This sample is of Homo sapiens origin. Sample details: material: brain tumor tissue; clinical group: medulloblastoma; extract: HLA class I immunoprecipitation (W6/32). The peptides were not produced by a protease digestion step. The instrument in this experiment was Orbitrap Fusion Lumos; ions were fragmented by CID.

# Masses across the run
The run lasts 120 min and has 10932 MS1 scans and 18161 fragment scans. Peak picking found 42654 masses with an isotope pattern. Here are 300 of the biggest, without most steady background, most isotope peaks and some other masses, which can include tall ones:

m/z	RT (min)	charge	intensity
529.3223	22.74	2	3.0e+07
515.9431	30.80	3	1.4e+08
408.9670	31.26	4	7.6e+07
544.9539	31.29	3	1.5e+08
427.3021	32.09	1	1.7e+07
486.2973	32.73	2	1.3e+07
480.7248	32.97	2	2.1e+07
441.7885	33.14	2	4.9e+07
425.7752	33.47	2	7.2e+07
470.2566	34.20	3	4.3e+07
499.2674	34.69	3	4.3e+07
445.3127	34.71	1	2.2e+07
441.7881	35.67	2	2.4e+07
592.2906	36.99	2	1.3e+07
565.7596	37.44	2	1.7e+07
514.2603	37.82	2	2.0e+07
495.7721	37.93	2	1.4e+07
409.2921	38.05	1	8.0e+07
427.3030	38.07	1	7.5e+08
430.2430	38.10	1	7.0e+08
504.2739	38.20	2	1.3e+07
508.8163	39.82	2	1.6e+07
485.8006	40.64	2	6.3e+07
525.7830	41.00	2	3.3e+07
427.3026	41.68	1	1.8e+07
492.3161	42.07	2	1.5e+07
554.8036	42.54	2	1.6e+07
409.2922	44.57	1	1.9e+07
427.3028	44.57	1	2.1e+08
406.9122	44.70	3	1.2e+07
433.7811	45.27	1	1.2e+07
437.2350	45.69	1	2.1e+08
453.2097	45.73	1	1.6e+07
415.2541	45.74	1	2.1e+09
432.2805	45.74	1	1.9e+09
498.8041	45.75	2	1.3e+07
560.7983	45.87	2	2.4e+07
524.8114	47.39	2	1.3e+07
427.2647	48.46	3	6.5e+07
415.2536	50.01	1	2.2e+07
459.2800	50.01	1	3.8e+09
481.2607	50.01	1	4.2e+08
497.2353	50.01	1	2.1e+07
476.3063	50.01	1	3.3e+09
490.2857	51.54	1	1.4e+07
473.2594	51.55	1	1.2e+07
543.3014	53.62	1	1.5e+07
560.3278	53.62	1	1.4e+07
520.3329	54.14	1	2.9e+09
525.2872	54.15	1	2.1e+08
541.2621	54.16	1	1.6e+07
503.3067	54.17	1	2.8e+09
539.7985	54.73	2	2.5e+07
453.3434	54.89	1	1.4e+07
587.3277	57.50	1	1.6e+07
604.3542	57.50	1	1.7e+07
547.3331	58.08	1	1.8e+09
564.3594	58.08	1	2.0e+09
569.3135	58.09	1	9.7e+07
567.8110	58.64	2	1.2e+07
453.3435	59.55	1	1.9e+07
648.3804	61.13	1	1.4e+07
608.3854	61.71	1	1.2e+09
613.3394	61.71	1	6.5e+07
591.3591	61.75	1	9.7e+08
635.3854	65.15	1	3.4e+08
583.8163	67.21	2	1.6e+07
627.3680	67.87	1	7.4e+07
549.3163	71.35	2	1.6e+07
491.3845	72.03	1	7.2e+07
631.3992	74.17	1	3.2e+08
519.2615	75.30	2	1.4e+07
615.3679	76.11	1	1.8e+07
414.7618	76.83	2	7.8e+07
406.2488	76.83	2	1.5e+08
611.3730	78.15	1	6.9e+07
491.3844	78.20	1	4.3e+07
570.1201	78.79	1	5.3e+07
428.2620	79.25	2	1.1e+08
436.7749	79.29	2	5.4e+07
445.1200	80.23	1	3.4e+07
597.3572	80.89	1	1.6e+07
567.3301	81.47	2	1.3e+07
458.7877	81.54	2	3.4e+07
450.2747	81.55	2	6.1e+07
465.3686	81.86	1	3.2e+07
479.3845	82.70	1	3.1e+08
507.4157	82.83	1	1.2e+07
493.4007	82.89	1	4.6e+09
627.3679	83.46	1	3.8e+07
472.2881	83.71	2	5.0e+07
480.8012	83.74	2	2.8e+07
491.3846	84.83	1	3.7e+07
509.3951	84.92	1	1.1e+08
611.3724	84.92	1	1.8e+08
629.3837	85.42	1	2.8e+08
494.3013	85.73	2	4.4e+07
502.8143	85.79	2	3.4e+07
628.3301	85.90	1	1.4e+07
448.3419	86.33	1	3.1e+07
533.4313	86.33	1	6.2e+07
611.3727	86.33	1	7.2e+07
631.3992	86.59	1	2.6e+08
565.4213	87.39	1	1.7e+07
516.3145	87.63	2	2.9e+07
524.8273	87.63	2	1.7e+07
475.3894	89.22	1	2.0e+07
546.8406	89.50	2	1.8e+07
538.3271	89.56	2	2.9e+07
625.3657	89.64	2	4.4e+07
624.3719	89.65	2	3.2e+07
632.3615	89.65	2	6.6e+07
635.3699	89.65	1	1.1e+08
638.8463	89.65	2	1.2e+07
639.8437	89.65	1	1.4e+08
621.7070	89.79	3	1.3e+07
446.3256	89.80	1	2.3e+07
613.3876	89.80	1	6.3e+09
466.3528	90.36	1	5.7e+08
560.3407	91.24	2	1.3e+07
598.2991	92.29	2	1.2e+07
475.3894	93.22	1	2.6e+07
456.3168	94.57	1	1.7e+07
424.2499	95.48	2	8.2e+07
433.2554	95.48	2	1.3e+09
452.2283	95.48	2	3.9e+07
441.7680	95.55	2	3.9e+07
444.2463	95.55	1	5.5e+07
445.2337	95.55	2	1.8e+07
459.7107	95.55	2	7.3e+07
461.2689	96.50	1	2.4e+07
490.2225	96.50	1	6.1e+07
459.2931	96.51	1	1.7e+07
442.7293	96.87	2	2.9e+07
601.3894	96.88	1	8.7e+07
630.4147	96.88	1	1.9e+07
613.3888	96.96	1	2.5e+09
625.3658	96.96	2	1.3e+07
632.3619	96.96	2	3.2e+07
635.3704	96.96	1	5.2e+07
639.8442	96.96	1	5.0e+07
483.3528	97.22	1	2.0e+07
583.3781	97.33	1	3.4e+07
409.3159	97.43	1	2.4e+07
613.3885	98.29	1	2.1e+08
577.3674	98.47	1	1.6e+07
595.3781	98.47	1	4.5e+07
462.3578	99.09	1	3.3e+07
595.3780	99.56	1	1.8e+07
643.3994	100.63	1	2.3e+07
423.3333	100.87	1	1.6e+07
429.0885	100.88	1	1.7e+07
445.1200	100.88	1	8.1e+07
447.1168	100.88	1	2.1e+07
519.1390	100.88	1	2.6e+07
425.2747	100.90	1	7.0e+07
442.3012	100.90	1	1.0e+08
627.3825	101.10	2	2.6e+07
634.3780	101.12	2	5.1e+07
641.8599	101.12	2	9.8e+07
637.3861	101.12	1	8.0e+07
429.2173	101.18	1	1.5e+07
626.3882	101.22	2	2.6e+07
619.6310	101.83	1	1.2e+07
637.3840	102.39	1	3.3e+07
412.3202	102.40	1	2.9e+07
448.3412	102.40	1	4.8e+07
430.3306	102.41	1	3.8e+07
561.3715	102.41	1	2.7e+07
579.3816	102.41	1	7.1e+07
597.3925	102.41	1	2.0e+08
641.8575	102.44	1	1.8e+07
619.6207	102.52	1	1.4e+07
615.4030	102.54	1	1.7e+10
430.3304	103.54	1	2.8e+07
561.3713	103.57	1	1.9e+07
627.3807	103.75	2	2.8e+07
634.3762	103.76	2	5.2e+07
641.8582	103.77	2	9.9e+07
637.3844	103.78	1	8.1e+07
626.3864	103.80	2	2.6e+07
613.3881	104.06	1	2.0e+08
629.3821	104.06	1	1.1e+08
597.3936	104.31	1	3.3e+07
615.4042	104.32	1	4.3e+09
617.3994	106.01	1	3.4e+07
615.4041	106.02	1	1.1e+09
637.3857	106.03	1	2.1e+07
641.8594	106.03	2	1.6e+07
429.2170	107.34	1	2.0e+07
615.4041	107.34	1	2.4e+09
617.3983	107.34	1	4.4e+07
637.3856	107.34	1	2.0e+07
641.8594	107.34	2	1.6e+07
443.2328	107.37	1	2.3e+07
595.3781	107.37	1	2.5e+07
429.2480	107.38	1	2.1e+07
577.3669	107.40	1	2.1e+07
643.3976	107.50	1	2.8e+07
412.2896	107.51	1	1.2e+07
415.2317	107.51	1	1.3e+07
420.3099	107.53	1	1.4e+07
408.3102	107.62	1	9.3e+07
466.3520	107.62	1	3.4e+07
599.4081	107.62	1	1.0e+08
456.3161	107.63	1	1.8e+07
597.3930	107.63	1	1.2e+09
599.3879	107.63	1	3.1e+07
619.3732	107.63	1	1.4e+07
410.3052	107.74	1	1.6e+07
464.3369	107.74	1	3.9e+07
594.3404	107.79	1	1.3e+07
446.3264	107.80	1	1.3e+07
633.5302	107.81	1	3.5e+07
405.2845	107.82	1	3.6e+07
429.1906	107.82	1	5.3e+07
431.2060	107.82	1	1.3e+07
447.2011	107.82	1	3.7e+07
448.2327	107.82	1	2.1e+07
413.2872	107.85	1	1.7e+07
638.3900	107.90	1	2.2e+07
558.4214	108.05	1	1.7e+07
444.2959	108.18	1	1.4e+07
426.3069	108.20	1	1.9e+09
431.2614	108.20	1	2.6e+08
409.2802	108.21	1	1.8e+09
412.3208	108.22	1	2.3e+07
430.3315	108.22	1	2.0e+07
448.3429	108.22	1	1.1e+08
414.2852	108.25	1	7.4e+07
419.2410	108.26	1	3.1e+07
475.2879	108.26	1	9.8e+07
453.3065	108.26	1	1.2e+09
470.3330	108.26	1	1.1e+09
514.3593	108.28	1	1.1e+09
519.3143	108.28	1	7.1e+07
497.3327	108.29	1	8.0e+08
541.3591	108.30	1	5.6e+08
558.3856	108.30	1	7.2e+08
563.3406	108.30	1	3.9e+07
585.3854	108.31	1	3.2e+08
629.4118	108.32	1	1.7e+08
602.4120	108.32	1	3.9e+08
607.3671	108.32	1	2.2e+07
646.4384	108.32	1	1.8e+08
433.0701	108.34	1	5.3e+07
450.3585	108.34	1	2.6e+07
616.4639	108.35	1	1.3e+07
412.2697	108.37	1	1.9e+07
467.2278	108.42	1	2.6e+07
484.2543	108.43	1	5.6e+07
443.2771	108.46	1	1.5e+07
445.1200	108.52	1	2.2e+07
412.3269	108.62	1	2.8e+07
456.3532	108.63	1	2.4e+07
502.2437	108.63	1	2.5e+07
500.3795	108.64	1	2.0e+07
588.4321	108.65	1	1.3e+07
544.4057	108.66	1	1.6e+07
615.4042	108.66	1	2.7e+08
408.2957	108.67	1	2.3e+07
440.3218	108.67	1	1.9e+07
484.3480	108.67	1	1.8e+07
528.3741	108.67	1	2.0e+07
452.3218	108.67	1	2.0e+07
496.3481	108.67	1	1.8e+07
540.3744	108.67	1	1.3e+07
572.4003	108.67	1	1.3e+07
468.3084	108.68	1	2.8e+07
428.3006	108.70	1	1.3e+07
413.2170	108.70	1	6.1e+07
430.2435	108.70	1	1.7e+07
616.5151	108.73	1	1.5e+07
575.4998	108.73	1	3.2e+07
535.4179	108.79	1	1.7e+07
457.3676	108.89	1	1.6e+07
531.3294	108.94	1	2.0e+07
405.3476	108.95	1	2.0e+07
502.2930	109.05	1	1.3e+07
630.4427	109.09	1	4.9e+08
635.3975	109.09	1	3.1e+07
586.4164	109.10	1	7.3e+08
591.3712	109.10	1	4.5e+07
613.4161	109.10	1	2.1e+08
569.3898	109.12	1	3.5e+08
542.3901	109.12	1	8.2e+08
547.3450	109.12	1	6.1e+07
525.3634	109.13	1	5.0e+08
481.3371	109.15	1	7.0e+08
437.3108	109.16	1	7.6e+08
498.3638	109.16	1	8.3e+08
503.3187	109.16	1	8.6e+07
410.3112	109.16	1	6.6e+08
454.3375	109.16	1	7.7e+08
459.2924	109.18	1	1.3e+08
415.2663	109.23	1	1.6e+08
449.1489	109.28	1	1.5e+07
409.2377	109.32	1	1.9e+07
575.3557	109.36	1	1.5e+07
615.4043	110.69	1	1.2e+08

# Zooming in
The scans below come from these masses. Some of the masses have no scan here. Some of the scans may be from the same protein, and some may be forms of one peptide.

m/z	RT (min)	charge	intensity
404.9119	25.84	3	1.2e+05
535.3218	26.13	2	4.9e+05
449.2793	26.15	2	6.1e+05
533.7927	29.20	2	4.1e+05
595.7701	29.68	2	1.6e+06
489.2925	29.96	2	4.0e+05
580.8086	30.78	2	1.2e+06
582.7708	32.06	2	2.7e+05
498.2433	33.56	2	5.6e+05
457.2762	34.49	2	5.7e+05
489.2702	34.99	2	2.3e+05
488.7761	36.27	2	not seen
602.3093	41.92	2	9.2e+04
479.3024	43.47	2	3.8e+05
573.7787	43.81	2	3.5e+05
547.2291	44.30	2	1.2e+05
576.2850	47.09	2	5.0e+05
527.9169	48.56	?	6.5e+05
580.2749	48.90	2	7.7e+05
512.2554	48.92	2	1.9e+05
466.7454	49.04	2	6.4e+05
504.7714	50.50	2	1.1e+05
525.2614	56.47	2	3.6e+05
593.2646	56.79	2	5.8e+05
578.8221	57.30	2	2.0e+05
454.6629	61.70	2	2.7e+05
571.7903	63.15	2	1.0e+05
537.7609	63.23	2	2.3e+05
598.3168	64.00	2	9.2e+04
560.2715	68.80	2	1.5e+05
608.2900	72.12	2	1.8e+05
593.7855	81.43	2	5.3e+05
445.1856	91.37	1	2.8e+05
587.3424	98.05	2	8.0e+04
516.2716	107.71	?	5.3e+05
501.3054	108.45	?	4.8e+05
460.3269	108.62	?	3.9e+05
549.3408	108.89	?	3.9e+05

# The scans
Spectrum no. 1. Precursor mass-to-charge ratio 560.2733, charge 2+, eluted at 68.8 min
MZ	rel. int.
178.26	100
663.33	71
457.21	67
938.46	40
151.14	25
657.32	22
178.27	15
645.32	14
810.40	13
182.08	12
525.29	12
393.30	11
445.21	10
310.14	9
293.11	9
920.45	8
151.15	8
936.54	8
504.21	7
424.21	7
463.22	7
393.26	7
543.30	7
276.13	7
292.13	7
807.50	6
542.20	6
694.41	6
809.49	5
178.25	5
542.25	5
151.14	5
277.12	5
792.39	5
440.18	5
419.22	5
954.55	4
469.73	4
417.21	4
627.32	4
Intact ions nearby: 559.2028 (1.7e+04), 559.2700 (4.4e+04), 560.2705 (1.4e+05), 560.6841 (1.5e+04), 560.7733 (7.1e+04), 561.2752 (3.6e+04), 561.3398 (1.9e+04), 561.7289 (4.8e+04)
Identified fragments: y1 at 182.08, y2 at 310.14, y3 at 457.21, y5 at 657.32, b4 at 463.22, b6 at 663.33, b7 at 810.40, b8 at 938.46, y2-H2O at 292.13, y2-NH3 at 293.11, y3-NH3 at 440.18, b4-H2O at 445.21, b6-H2O at 645.32, b7-H2O at 792.39, b8-H2O at 920.45, int. FQ at 276.13
Match: EVAYTVFQY
Estimated confidence: very high
Other candidates: n/a

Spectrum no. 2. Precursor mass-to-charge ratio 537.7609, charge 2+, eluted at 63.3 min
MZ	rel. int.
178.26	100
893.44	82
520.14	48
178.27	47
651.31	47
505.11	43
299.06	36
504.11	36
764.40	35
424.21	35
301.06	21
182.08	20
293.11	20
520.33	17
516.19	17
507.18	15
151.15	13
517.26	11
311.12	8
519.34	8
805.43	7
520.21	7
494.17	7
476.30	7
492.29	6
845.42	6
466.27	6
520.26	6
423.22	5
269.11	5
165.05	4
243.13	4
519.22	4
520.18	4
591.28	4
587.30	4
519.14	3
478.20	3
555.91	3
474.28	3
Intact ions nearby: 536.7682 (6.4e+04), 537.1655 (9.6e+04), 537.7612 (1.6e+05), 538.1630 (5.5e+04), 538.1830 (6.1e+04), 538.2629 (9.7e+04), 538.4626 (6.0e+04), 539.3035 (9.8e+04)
Identified fragments: y1 at 182.08, y2 at 311.12, y3 at 424.21, b5 at 651.31, b6 at 764.40, b7 at 893.44, y2-H2O at 293.11
Match: YPQYVIEY
Estimated confidence: low
Other candidates: VYM[+15.9949]AAVLEY (very low)
Different peptides fit this precursor.

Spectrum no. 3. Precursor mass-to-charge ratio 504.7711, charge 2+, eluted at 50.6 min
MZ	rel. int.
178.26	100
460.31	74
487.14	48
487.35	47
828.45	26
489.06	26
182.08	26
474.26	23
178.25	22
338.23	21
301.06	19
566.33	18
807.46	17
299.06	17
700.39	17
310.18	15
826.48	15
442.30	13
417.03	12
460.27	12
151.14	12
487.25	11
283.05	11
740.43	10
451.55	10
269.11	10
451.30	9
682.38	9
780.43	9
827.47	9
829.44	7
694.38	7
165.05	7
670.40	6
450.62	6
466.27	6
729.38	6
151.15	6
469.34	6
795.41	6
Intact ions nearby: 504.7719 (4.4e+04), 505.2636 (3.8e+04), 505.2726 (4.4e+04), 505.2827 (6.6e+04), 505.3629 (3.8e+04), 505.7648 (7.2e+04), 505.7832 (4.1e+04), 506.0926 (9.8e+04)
Identified fragments: y1 at 182.08, y2 at 269.11, y7 at 780.43, b7 at 740.43, b8 at 827.47
Match: DLAKQLASY
Estimated confidence: moderate
Other candidates: n/a

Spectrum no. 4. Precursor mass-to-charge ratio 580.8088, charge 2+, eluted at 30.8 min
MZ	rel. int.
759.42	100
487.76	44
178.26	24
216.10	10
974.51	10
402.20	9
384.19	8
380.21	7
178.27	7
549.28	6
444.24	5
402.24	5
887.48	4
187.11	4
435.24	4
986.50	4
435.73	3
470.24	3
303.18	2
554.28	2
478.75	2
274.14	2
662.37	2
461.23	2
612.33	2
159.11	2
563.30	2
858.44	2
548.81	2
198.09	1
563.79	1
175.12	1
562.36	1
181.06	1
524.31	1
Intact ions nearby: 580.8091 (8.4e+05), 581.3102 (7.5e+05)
Identified fragments: y1 at 175.12, y2 at 303.18, y3 at 402.24, y4 at 549.28, y5 at 662.37, y6 at 759.42, y6(2+) at 380.21, y7 at 887.48, y7(2+) at 444.24, y8 at 974.51, y8(2+) at 487.76, b2 at 187.11, b3 at 274.14, b4 at 402.20, b6 at 612.33, b8 at 858.44, b9 at 986.50, y7-NH3(2+) at 435.73, y8-H2O(2+) at 478.75, b4-H2O at 384.19, a2 at 159.11, int. SQ-H2O at 198.09, int. SQ at 216.10
Match: SVSQPIM[+15.9949]VQR
Estimated confidence: very high
Other candidates: n/a

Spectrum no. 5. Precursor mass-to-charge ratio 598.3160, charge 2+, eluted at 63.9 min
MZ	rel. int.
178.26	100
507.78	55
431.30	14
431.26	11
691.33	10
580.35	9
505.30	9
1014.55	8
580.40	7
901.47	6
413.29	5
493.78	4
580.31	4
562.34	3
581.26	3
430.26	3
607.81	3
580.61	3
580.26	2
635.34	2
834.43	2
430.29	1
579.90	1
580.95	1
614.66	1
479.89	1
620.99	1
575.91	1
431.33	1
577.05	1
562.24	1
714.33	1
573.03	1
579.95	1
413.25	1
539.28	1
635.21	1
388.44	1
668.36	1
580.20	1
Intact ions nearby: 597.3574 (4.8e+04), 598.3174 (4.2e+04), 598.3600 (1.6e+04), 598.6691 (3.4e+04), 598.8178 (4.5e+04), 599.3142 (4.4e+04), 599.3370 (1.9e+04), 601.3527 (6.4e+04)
Identified fragments: y4 at 505.30, y5 at 668.36, b5 at 691.33, b7 at 901.47, b8 at 1014.55, b8(2+) at 507.78
Match: GRWQYPLIY
Estimated confidence: very high
Other candidates: n/a

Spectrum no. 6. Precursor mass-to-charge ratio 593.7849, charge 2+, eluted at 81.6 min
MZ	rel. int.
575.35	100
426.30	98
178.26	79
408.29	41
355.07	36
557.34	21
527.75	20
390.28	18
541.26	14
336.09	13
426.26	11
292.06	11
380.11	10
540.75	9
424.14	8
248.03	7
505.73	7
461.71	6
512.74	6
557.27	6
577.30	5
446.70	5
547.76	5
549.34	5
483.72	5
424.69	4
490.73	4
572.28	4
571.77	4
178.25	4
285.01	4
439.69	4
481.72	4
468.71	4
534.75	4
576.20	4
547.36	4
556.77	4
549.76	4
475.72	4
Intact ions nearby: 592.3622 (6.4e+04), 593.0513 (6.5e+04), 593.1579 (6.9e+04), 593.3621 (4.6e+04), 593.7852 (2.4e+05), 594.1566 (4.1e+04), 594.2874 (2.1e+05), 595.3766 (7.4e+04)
Identified fragments: none made
Match: no confident match

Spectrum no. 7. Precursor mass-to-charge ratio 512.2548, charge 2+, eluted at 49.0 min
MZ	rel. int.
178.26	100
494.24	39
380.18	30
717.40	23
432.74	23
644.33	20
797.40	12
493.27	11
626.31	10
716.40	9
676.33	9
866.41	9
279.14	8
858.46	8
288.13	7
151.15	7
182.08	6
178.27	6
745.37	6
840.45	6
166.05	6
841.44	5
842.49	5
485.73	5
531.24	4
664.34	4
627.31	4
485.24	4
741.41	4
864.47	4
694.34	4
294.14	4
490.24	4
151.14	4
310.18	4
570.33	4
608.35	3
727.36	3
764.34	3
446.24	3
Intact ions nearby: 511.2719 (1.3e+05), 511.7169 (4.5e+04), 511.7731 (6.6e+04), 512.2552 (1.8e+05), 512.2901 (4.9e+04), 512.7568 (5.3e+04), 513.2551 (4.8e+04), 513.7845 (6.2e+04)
Identified fragments: y1 at 166.05, y2 at 279.14, y3 at 380.18, y4 at 493.27, y6 at 694.34, b5 at 531.24, b6 at 644.33, b7 at 745.37, y6-H2O at 676.33, b6-H2O at 626.31, b7-H2O at 727.36, b8-H2O at 840.45, b8-NH3 at 841.44
Match: ETVSNLTLM[+15.9949]
Estimated confidence: very high
Other candidates: n/a

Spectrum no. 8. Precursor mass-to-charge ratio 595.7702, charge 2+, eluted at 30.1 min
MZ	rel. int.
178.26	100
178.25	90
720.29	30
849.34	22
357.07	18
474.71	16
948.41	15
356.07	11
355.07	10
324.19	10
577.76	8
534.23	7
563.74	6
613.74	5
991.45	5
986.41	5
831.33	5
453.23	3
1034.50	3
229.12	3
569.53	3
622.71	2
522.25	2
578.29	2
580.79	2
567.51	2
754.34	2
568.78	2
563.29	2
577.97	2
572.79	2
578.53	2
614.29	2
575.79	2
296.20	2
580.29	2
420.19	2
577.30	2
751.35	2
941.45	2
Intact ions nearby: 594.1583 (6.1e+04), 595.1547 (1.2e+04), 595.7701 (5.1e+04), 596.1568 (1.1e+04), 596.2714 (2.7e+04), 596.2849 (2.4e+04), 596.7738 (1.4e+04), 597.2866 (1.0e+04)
Identified fragments: y3 at 420.19, y4 at 534.23, y6 at 720.29, y7 at 849.34, y8 at 948.41, y8(2+) at 474.71, y7-H2O at 831.33, y9-H2O(2+) at 522.25, b3-H2O at 324.19, b4-H2O at 453.23, b9-H2O at 991.45
Match: EIVEGENHTY
Estimated confidence: very high
Other candidates: n/a

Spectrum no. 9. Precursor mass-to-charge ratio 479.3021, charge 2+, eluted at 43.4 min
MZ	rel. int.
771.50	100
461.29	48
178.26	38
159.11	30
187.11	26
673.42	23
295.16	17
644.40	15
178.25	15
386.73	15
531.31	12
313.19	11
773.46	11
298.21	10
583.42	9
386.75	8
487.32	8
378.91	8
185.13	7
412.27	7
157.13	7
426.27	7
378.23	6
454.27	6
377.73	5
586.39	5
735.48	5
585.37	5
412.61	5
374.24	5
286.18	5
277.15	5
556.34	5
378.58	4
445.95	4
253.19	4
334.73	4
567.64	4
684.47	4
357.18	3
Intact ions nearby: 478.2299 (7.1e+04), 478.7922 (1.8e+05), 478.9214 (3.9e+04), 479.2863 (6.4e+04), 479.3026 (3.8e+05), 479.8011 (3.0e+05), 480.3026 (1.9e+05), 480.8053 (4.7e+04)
Identified fragments: y5 at 583.42, y6 at 684.47, y7 at 771.50, b2 at 187.11, b4-H2O at 357.18, a2 at 159.11
Match: SVSTPLIIK
Estimated confidence: high
Other candidates: n/a

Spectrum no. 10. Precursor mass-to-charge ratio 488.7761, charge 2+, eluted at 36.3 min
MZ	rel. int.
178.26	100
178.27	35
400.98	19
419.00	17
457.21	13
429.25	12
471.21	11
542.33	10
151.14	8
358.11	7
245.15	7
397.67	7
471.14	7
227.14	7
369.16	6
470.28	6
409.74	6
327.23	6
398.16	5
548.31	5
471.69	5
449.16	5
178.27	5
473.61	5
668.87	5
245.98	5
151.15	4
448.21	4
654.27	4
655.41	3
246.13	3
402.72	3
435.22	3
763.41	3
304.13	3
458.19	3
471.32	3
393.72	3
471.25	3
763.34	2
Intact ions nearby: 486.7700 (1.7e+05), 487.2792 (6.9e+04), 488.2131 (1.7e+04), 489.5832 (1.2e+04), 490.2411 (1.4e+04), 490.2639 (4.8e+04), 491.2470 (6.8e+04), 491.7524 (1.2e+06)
Identified fragments: y4 at 429.25, y5 at 542.33, y6 at 655.41, y7(2+) at 409.74, b4 at 435.22, b5 at 548.31, b3-H2O at 304.13
Match: ASYLLPGQK
Estimated confidence: high
Other candidates: n/a

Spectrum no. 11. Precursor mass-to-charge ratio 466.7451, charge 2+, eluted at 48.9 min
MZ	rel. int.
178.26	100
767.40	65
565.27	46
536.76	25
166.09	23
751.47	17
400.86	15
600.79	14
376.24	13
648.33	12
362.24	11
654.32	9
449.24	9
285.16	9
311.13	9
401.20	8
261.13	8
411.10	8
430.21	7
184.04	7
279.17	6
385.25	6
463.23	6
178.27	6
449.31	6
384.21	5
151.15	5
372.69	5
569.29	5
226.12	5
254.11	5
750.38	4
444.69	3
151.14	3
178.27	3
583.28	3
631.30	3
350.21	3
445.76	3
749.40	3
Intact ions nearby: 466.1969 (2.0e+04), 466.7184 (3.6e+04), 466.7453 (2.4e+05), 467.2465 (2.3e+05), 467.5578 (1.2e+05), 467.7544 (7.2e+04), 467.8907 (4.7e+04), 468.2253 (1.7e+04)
Identified fragments: y1 at 166.09, y2 at 279.17, y3 at 350.21, y6 at 648.33, b3 at 285.16, b6 at 583.28, b7 at 654.32, b8 at 767.40, b6-H2O at 565.27, b8-H2O at 749.40, b8-NH3 at 750.38
Match: VANPNSAIF
Estimated confidence: very high
Other candidates: n/a

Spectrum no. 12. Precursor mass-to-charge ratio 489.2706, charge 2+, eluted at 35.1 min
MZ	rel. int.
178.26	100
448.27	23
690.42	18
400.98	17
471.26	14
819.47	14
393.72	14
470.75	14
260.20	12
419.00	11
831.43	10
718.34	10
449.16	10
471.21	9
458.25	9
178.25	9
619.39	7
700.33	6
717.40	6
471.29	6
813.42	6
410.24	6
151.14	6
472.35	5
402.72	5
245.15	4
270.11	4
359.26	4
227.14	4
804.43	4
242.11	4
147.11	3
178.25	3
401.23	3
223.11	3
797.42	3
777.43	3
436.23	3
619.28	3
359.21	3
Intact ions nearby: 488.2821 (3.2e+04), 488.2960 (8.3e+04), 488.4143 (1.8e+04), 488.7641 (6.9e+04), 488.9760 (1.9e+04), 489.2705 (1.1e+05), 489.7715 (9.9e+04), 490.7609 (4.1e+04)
Identified fragments: y1 at 147.11, y2 at 260.20, y3 at 359.26, y4 at 472.35, y5 at 619.39, y6 at 690.42, y7 at 819.47, y7(2+) at 410.24, b6 at 619.28, b7 at 718.34, b8 at 831.43, y7-H2O(2+) at 401.23, b3-H2O at 270.11, b7-H2O at 700.33, b8-H2O at 813.42
Match: GTEAM[+15.9949]LVLK
Estimated confidence: very high
Other candidates: n/a

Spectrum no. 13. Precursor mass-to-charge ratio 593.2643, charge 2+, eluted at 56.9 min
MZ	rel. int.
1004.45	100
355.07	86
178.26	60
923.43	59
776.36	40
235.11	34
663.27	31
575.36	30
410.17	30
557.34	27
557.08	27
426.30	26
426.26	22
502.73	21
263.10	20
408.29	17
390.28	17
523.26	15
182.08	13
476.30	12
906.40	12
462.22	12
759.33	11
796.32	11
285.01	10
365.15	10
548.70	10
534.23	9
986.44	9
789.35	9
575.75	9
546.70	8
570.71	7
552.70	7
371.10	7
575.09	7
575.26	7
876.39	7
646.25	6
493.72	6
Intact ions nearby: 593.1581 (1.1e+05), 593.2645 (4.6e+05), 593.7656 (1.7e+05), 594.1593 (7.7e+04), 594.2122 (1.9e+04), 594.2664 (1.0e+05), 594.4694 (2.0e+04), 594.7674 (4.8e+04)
Identified fragments: y1 at 182.08, y4 at 534.23, y5 at 663.27, y6 at 776.36, y7 at 923.43, y7(2+) at 462.22, b2 at 263.10, b3 at 410.17, b4 at 523.26, b6 at 789.35, b7 at 876.39, b8 at 1004.45, b8(2+) at 502.73, y5-NH3 at 646.25, y6-NH3 at 759.33, y7-NH3 at 906.40, b8-H2O at 986.44, b8-H2O(2+) at 493.72, a2 at 235.11
Match: DFFIEHSQY
Estimated confidence: very high
Other candidates: n/a

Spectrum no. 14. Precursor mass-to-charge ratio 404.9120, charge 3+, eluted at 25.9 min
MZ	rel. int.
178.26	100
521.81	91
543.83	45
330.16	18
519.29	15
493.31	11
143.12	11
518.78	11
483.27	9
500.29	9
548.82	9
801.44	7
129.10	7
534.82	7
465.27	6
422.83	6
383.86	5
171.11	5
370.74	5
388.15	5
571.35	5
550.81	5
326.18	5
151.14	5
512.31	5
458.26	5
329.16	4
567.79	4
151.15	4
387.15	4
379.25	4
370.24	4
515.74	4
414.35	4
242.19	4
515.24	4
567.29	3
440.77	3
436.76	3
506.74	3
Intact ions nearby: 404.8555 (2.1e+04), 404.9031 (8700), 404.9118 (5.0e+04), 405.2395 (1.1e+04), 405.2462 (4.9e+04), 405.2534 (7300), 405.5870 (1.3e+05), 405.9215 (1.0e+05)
Identified fragments: y7(2+) at 436.76, y8(2+) at 465.27, y9(2+) at 521.81, y10(2+) at 571.35, b2 at 171.11, y1-H2O at 129.10, b6-H2O at 493.31, a2 at 143.12
Match: AVLGLGHVRYK
Estimated confidence: high
Other candidates: n/a

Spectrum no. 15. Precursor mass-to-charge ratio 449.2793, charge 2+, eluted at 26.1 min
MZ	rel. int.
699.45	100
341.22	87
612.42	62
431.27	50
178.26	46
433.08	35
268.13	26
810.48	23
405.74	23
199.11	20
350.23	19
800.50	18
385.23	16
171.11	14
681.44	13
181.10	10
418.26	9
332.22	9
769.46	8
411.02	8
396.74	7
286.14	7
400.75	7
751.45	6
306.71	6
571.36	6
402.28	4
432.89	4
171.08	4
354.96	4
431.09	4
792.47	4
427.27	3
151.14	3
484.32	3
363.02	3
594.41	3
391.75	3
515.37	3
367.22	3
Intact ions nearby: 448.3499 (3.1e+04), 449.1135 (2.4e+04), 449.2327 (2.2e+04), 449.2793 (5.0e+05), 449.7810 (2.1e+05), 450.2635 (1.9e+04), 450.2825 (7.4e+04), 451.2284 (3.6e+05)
Identified fragments: y3 at 402.28, y4 at 515.37, y5 at 612.42, y5(2+) at 306.71, y6 at 699.45, y6(2+) at 350.23, y7 at 800.50, y7(2+) at 400.75, b2 at 199.11, b3 at 286.14, b7 at 751.45, y6-H2O at 681.44, y6-H2O(2+) at 341.22, y7-H2O(2+) at 391.75, b2-H2O at 181.10, b3-H2O at 268.13, b7-H2O(2+) at 367.22, a2 at 171.11
Match: PTSPIRVK
Estimated confidence: very high
Other candidates: n/a

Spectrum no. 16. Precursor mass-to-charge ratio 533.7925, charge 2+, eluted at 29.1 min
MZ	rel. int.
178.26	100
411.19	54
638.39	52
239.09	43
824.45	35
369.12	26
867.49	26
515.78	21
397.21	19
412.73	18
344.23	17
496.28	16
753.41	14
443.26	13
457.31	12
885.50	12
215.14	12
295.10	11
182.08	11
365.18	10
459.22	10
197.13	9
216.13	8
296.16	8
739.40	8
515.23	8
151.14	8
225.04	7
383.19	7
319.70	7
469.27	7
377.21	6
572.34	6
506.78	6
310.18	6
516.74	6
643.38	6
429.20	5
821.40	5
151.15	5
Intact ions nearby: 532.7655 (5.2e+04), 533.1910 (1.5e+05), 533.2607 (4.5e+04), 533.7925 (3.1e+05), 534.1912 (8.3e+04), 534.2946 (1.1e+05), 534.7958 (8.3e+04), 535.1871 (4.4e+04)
Identified fragments: y1 at 182.08, y2 at 310.18, y3 at 397.21, y5 at 638.39, y5(2+) at 319.70, y6 at 753.41, y6(2+) at 377.21, y7 at 824.45, y7(2+) at 412.73, y8(2+) at 469.27, b4 at 429.20, b8 at 885.50, b8(2+) at 443.26, b3-H2O at 296.16, b4-H2O at 411.19, b7-H2O at 739.40, b8-H2O at 867.49, a2 at 215.14, int. KS at 216.13, int. KSK at 344.23, int. IKSK at 457.31
Match: EIADIKSKY
Estimated confidence: very high
Other candidates: n/a

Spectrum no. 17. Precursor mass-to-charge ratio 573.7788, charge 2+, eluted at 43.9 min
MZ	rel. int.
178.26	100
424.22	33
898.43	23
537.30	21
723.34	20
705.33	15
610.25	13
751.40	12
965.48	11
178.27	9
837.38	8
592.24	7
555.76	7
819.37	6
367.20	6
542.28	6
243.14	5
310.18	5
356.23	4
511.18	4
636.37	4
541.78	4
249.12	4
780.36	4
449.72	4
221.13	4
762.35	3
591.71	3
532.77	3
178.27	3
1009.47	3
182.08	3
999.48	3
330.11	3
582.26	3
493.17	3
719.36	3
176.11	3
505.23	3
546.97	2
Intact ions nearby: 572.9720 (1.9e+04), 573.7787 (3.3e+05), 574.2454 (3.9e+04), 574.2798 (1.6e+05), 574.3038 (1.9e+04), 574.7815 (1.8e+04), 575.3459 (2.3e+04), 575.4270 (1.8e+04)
Identified fragments: y1 at 182.08, y2 at 310.18, y3 at 367.20, y4 at 424.22, y5 at 537.30, y6 at 636.37, y7 at 751.40, y8 at 898.43, y8(2+) at 449.72, y9 at 999.48, b2 at 249.12, b4 at 511.18, b5 at 610.25, b6 at 723.34, b7 at 780.36, b8 at 837.38, b9 at 965.48, b4-H2O at 493.17, b5-H2O at 592.24, b6-H2O at 705.33, b7-H2O at 762.35, b8-H2O at 819.37, a2 at 221.13, a5 at 582.26, precursor-CH4SO(2+) at 541.78, int. GGK at 243.14, int. IGGK at 356.23
Match: FTM[+15.9949]DVIGGKY
Estimated confidence: very high
Other candidates: n/a

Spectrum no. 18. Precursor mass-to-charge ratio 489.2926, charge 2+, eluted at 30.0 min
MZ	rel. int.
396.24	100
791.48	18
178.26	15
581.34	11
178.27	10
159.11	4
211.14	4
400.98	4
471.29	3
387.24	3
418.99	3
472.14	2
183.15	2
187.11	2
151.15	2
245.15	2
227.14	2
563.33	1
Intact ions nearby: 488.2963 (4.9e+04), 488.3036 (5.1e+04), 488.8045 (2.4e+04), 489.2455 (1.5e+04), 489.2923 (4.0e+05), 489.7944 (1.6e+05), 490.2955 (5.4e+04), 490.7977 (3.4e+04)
Identified fragments: y5 at 581.34, y7 at 791.48, y7(2+) at 396.24, b2 at 187.11, y5-H2O at 563.33, y7-H2O(2+) at 387.24, a2 at 159.11, int. PL-CO at 183.15, int. PL at 211.14
Match: SVPLPISHK
Estimated confidence: high
Other candidates: n/a

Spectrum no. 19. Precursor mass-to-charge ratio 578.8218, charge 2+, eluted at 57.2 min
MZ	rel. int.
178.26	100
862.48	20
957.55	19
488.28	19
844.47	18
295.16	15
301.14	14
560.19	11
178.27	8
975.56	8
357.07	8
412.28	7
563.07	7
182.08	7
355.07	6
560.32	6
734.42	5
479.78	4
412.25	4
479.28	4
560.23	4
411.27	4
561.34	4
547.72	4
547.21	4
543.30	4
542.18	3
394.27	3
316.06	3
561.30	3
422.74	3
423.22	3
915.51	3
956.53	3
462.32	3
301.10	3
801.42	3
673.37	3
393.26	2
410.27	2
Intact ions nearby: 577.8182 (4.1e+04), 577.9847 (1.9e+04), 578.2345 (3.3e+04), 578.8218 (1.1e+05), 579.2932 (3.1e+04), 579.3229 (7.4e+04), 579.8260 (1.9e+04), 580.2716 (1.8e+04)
Identified fragments: y1 at 182.08, y2 at 295.16, y3 at 423.22, y5 at 673.37, y6 at 801.42, b6 at 734.42, b7 at 862.48, b8 at 975.56, b8(2+) at 488.28, b7-H2O at 844.47, b7-H2O(2+) at 422.74, b8-H2O at 957.55, b8-H2O(2+) at 479.28, b8-NH3(2+) at 479.78
Match: EIIQHIQLY
Estimated confidence: very high
Other candidates: n/a

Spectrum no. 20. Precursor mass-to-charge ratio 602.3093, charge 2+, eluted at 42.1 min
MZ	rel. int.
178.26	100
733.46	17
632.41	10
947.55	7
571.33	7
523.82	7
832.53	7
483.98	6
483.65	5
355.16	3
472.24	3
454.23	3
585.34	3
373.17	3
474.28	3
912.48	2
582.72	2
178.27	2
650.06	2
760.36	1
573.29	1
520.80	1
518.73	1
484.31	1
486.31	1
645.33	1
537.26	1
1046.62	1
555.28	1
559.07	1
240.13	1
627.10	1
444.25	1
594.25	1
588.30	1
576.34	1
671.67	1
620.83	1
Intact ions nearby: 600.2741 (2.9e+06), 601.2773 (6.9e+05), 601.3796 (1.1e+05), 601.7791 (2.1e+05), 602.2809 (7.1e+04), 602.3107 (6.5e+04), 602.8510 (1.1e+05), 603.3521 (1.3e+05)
Identified fragments: none made
Match: no peptide assigned

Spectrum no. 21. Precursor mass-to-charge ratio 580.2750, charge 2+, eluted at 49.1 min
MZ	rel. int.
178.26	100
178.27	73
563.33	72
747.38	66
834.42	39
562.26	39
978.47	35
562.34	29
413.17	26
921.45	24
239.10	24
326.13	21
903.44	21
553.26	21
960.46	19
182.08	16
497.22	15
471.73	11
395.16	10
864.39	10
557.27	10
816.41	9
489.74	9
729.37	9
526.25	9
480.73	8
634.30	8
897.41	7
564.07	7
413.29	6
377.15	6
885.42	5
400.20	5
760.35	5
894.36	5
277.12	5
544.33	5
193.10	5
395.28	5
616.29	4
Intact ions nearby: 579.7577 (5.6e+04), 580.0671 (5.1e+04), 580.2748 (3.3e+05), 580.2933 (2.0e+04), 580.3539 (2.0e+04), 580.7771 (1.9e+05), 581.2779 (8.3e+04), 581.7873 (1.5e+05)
Identified fragments: y1 at 182.08, y2 at 239.10, y3 at 326.13, y4 at 413.17, y5 at 526.25, y7 at 760.35, y8 at 897.41, b3 at 400.20, b5 at 634.30, b6 at 747.38, b7 at 834.42, b8 at 921.45, b9 at 978.47, b9(2+) at 489.74, y4-H2O at 395.16, b5-H2O at 616.29, b6-H2O at 729.37, b7-H2O at 816.41, b8-H2O at 903.44, b9-H2O at 960.46, b9-H2O(2+) at 480.73
Match: YVHSFLSSGY
Estimated confidence: very high
Other candidates: n/a

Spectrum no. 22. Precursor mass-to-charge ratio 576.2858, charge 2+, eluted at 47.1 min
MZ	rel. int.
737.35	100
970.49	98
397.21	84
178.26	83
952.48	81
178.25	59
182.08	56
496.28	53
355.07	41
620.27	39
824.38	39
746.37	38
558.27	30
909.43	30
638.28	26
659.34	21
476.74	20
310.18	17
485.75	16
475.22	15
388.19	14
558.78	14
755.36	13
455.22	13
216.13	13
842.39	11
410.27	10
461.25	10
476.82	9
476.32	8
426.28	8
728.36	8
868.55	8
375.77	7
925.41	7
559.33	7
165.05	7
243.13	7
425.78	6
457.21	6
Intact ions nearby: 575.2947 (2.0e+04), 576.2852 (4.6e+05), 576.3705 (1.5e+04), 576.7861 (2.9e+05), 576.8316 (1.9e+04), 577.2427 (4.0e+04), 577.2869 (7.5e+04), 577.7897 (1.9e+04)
Identified fragments: y1 at 182.08, y2 at 310.18, y3 at 397.21, y4 at 496.28, y5 at 659.34, y6 at 746.37, y7 at 909.43, y7(2+) at 455.22, b2 at 243.13, b6 at 755.36, b7 at 842.39, b8 at 970.49, b8(2+) at 485.75, y6-H2O at 728.36, b3-H2O at 388.19, b4-H2O at 475.22, b5-H2O at 638.28, b6-H2O at 737.35, b7-H2O at 824.38, b8-H2O at 952.48, b8-H2O(2+) at 476.74, int. SK at 216.13
Match: EIYSYVSKY
Estimated confidence: very high
Other candidates: n/a

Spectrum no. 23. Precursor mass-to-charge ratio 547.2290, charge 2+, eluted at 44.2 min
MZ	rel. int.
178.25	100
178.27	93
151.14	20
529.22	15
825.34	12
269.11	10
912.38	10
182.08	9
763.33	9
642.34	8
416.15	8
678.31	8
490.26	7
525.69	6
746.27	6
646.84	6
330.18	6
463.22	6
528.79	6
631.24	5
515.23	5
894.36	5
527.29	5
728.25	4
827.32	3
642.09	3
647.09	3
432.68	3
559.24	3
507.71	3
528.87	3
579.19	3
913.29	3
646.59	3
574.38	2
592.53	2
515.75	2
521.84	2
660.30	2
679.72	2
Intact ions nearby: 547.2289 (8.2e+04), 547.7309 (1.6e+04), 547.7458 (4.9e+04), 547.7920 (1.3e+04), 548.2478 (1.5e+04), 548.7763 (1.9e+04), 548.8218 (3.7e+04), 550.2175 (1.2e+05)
Identified fragments: y1 at 182.08, y2 at 269.11, y3 at 416.15, y5 at 631.24, y6 at 746.27, b4 at 463.22, b6 at 678.31, b7 at 825.34, b8 at 912.38, y6-H2O at 728.25, y7-H2O at 827.32, b3-H2O at 330.18, b6-H2O at 660.30, b8-H2O at 894.36, precursor-CH4SO(2+) at 515.23
Match: FTVDSQM[+15.9949]SY
Estimated confidence: very high
Other candidates: n/a

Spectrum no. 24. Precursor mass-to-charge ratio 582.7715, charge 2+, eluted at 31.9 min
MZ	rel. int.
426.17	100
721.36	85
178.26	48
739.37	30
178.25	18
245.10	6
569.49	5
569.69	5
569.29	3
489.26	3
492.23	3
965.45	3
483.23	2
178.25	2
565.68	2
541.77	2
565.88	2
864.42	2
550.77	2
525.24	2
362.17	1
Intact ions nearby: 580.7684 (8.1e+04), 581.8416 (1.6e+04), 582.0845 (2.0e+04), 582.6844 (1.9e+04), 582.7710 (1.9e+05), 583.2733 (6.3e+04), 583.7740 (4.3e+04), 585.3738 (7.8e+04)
Identified fragments: y3 at 426.17, y4 at 525.24, b6 at 739.37, b8(2+) at 492.23, y3-CH4SO at 362.17, b6-H2O at 721.36, b8-H2O at 965.45, b8-H2O(2+) at 483.23, precursor-CH4SO(2+) at 550.77, int. PM[+15.9949] at 245.10
Match: EPRQEVPM[+15.9949]Y
Estimated confidence: high
Other candidates: n/a

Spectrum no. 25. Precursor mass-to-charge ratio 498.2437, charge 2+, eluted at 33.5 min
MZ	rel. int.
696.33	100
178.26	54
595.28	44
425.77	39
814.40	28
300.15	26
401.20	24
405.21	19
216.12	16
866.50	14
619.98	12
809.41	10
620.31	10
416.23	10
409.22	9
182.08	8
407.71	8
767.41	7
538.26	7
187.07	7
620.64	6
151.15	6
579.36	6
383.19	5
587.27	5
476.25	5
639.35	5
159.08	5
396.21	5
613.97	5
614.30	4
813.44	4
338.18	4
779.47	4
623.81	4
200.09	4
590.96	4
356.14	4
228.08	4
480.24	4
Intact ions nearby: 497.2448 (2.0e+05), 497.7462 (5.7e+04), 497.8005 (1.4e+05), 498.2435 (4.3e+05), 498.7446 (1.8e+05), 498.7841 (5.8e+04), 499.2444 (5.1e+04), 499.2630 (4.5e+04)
Identified fragments: y1 at 182.08, y2 at 338.18, y3 at 409.22, y4 at 538.26, y5 at 595.28, y6 at 696.33, y7 at 809.41, y7(2+) at 405.21, b2 at 187.07, b3 at 300.15, b4 at 401.20, b6 at 587.27, b8 at 814.40, b8(2+) at 407.71, y7-H2O(2+) at 396.21, b4-H2O at 383.19, a2 at 159.08
Match: DAITGEARY
Estimated confidence: very high
Other candidates: n/a

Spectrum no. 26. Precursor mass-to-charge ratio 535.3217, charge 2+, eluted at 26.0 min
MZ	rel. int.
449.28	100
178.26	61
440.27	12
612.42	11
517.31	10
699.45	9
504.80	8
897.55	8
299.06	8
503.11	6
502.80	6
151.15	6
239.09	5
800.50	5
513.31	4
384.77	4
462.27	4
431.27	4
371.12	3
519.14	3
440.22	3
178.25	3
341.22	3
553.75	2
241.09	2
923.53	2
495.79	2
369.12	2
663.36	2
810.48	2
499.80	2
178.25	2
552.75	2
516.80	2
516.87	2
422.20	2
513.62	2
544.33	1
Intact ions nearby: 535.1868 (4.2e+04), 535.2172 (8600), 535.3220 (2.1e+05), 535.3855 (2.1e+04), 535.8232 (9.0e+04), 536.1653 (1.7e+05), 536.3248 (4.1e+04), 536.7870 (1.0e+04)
Compared with scan 15, this peptide measures about 172.08 Da heavier. Recurring here: that scan's y5, y6 and y7. Shifted by that mass: scan 15's b7 to 923.53 (b9 here).
Identified fragments: y5 at 612.42, y6 at 699.45, y7 at 800.50, y8 at 897.55, y8(2+) at 449.28, y9(2+) at 499.80, b9 at 923.53, b9(2+) at 462.27, y6-H2O(2+) at 341.22, y8-H2O(2+) at 440.27, b5-H2O at 440.22
Match: ATPTSPIRVK
Estimated confidence: very high
Other candidates: n/a

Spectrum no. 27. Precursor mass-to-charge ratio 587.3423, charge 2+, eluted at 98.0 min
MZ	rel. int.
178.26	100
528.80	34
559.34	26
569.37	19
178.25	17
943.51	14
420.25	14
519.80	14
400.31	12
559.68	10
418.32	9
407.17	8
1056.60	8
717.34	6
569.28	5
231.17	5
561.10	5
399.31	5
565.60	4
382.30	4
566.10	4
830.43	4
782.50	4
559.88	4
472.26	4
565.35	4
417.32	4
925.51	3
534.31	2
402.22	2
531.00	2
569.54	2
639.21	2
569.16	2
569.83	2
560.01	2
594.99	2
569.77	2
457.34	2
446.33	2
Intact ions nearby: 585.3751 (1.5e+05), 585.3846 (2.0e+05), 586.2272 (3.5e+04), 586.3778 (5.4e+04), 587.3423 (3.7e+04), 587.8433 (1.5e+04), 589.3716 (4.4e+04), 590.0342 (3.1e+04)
Identified fragments: y2 at 231.17, y4 at 457.34, y7 at 782.50, b6 at 717.34, b7 at 830.43, b8 at 943.51, b9 at 1056.60, b8-H2O at 925.51
Match: EVYPVELLLV
Estimated confidence: high
Other candidates: n/a

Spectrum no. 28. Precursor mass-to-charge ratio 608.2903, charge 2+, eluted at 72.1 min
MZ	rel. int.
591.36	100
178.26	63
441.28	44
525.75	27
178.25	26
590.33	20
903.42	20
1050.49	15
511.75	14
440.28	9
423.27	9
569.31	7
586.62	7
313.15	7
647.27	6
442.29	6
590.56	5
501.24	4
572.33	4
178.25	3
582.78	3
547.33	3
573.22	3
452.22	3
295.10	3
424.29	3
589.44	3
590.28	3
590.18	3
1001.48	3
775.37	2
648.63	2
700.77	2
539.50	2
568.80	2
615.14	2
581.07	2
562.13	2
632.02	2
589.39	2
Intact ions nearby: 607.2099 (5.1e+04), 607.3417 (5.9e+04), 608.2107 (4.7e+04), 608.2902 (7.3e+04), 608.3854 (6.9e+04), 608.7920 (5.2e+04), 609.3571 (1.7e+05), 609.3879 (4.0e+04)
Identified fragments: y2 at 313.15, y4 at 569.31, y8 at 1001.48, y8(2+) at 501.24, b6 at 647.27, b7 at 775.37, b8 at 903.42, b8(2+) at 452.22, b9 at 1050.49, b9(2+) at 525.75
Match: DVADM[+15.9949]VKQFF
Estimated confidence: very high
Other candidates: n/a

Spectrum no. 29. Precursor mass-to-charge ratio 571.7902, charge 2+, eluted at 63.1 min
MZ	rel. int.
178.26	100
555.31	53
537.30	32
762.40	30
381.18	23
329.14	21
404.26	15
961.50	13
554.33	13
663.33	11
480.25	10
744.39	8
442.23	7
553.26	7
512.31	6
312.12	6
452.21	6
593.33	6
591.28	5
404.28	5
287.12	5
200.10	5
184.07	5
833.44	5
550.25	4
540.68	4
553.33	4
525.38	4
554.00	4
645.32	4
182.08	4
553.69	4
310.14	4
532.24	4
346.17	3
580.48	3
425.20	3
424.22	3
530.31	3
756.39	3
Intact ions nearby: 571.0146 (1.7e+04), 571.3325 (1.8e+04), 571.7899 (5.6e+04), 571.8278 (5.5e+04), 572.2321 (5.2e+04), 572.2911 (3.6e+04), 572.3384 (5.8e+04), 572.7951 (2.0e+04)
Identified fragments: y1 at 182.08, y2 at 310.14, y3 at 381.18, y4 at 480.25, y5 at 593.33, y6 at 756.39, b5 at 550.25, b6 at 663.33, b7 at 762.40, b8 at 833.44, b9 at 961.50, b5-H2O at 532.24, b6-H2O at 645.32, b7-H2O at 744.39
Match: EVASYLVAQY
Estimated confidence: very high
Other candidates: n/a

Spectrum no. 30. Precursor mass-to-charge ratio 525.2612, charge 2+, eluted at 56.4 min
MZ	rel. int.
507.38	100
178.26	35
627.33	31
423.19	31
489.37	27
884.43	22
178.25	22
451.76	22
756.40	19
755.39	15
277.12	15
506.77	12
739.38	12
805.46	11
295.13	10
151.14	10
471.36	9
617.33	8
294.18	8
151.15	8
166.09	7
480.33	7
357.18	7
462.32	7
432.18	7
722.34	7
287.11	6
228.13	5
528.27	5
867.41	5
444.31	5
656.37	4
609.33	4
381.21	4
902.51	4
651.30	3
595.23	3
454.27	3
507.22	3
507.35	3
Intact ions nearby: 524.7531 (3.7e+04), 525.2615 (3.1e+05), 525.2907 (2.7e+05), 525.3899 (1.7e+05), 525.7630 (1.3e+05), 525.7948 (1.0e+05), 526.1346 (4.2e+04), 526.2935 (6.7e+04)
Identified fragments: y1 at 166.09, y2 at 295.13, y3 at 423.19, y5 at 651.30, y6 at 722.34, b5 at 528.27, b6 at 627.33, b7 at 755.39, b8 at 884.43, y2-H2O at 277.12, b4-H2O at 381.21, b6-H2O at 609.33, b8-NH3 at 867.41, int. EVQ at 357.18
Match: EVVAEVQEF
Estimated confidence: very high
Other candidates: n/a

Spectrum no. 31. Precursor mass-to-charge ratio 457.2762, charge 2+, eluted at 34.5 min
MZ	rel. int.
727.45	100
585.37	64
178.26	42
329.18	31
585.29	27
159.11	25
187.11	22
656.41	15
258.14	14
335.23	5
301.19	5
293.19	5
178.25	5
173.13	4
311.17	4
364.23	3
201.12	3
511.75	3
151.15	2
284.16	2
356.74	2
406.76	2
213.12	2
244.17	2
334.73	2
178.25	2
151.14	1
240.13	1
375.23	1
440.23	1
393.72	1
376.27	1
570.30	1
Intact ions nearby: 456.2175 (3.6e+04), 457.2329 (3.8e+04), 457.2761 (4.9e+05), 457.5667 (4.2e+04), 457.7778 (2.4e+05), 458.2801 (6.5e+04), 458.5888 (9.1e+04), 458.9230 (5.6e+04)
Identified fragments: y3 at 375.23, y5 at 585.37, y5(2+) at 293.19, y6 at 656.41, y7 at 727.45, y7(2+) at 364.23, b2 at 187.11, b3 at 258.14, b4 at 329.18, b3-H2O at 240.13, b4-H2O at 311.17, a2 at 159.11, a4 at 301.19, int. TV-CO at 173.13, int. TV at 201.12
Match: SVAAPITVR
Estimated confidence: very high
Other candidates: n/a

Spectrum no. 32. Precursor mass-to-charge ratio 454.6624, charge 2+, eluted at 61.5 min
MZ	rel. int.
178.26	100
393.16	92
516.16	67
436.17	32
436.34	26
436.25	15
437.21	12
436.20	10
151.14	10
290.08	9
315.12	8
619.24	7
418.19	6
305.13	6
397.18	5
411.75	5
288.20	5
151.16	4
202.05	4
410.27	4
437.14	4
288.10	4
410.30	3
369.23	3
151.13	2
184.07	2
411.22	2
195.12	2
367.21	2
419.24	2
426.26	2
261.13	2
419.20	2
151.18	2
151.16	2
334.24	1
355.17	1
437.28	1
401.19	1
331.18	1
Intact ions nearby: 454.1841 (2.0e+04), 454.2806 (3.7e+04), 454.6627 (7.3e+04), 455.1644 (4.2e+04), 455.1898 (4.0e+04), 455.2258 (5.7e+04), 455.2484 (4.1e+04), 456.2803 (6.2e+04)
Identified fragments: none made
Match: no reliable match

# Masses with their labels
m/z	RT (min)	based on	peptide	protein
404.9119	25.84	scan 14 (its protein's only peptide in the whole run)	AVLGLGHVRYK	DNAJC2 (rests on one peptide)
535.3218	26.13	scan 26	ATPTSPIRVK	FLNA
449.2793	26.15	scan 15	PTSPIRVK	FLNA
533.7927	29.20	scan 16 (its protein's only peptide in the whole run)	EIADIKSKY	EEA1 (rests on one peptide)
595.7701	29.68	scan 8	EIVEGENHTY	FLNA
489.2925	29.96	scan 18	SVPLPISHK	USP11
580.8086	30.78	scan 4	SVSQPIM[+15.9949]VQR	PUM1
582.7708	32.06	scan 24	EPRQEVPM[+15.9949]Y	FAM120B
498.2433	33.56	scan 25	DAITGEARY	PLXNA2 (or a close relative)
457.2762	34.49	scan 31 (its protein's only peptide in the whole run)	SVAAPITVR	USP47 (rests on one peptide)
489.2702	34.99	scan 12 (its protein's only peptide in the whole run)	GTEAM[+15.9949]LVLK	PIGU (rests on one peptide)
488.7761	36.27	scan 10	ASYLLPGQK	FAM120B
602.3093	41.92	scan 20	unknown	-
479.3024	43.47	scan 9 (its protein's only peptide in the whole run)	SVSTPLIIK	TFB1M (rests on one peptide)
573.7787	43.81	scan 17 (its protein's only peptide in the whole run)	FTM[+15.9949]DVIGGKY	PTPN23 (rests on one peptide)
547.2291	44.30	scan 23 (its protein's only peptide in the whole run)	FTVDSQM[+15.9949]SY	SLC38A5 (rests on one peptide)
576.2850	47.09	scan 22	EIYSYVSKY	PLXNA2
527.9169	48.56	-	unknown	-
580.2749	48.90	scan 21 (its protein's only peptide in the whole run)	YVHSFLSSGY	ANKS1A (rests on one peptide)
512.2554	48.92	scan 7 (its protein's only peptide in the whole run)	ETVSNLTLM[+15.9949]	SLC8A3 (or a close relative) (rests on one peptide)
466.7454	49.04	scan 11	VANPNSAIF	EIF4H
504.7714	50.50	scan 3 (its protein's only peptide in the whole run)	DLAKQLASY (uncertain)	SMNDC1, if the peptide is right (rests on one peptide)
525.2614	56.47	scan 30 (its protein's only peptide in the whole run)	EVVAEVQEF	VPS45 (rests on one peptide)
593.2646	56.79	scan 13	DFFIEHSQY	IFT140
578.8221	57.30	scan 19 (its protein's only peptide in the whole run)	EIIQHIQLY	FAM135B (rests on one peptide)
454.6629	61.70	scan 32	unknown	-
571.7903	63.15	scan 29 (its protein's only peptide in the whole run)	EVASYLVAQY	NLRP1 (rests on one peptide)
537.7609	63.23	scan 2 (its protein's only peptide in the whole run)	YPQYVIEY (only a guess)	ZC3HAV1, if the peptide is right (rests on one peptide)
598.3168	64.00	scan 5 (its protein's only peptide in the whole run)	GRWQYPLIY	SGPP1 (rests on one peptide)
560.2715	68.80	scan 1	EVAYTVFQY	NRDC
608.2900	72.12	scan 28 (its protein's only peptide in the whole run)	DVADM[+15.9949]VKQFF	STARD13 (rests on one peptide)
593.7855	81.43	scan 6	unknown	-
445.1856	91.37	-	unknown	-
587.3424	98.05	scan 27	EVYPVELLLV	USP11
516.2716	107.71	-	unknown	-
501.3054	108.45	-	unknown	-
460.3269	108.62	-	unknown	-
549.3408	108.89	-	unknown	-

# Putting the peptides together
- Scans 8, 15 and 26: 3 peptides of Filamin-A (FLNA, P21333). These scans cover residues 856-865 and 2189-2198 of its 2647 residues.
- Scans 10 and 24: 2 peptides of Constitutive coactivator of peroxisome proliferator-activated receptor gamma (FAM120B, Q96EK7). These scans cover residues 302-310 and 432-440 of its 910 residues.
- Scans 18 and 27: 2 peptides of Ubiquitin carboxyl-terminal hydrolase 11 (USP11, P51784). These scans cover residues 193-202 and 485-493 of its 963 residues.
- Scans 22 and 25: 2 peptides of Plexin-A2 (PLXNA2, O75051). These scans cover residues 1475-1483 and 1852-1860 of its 1894 residues. 1 of the peptides could also come from a close relative.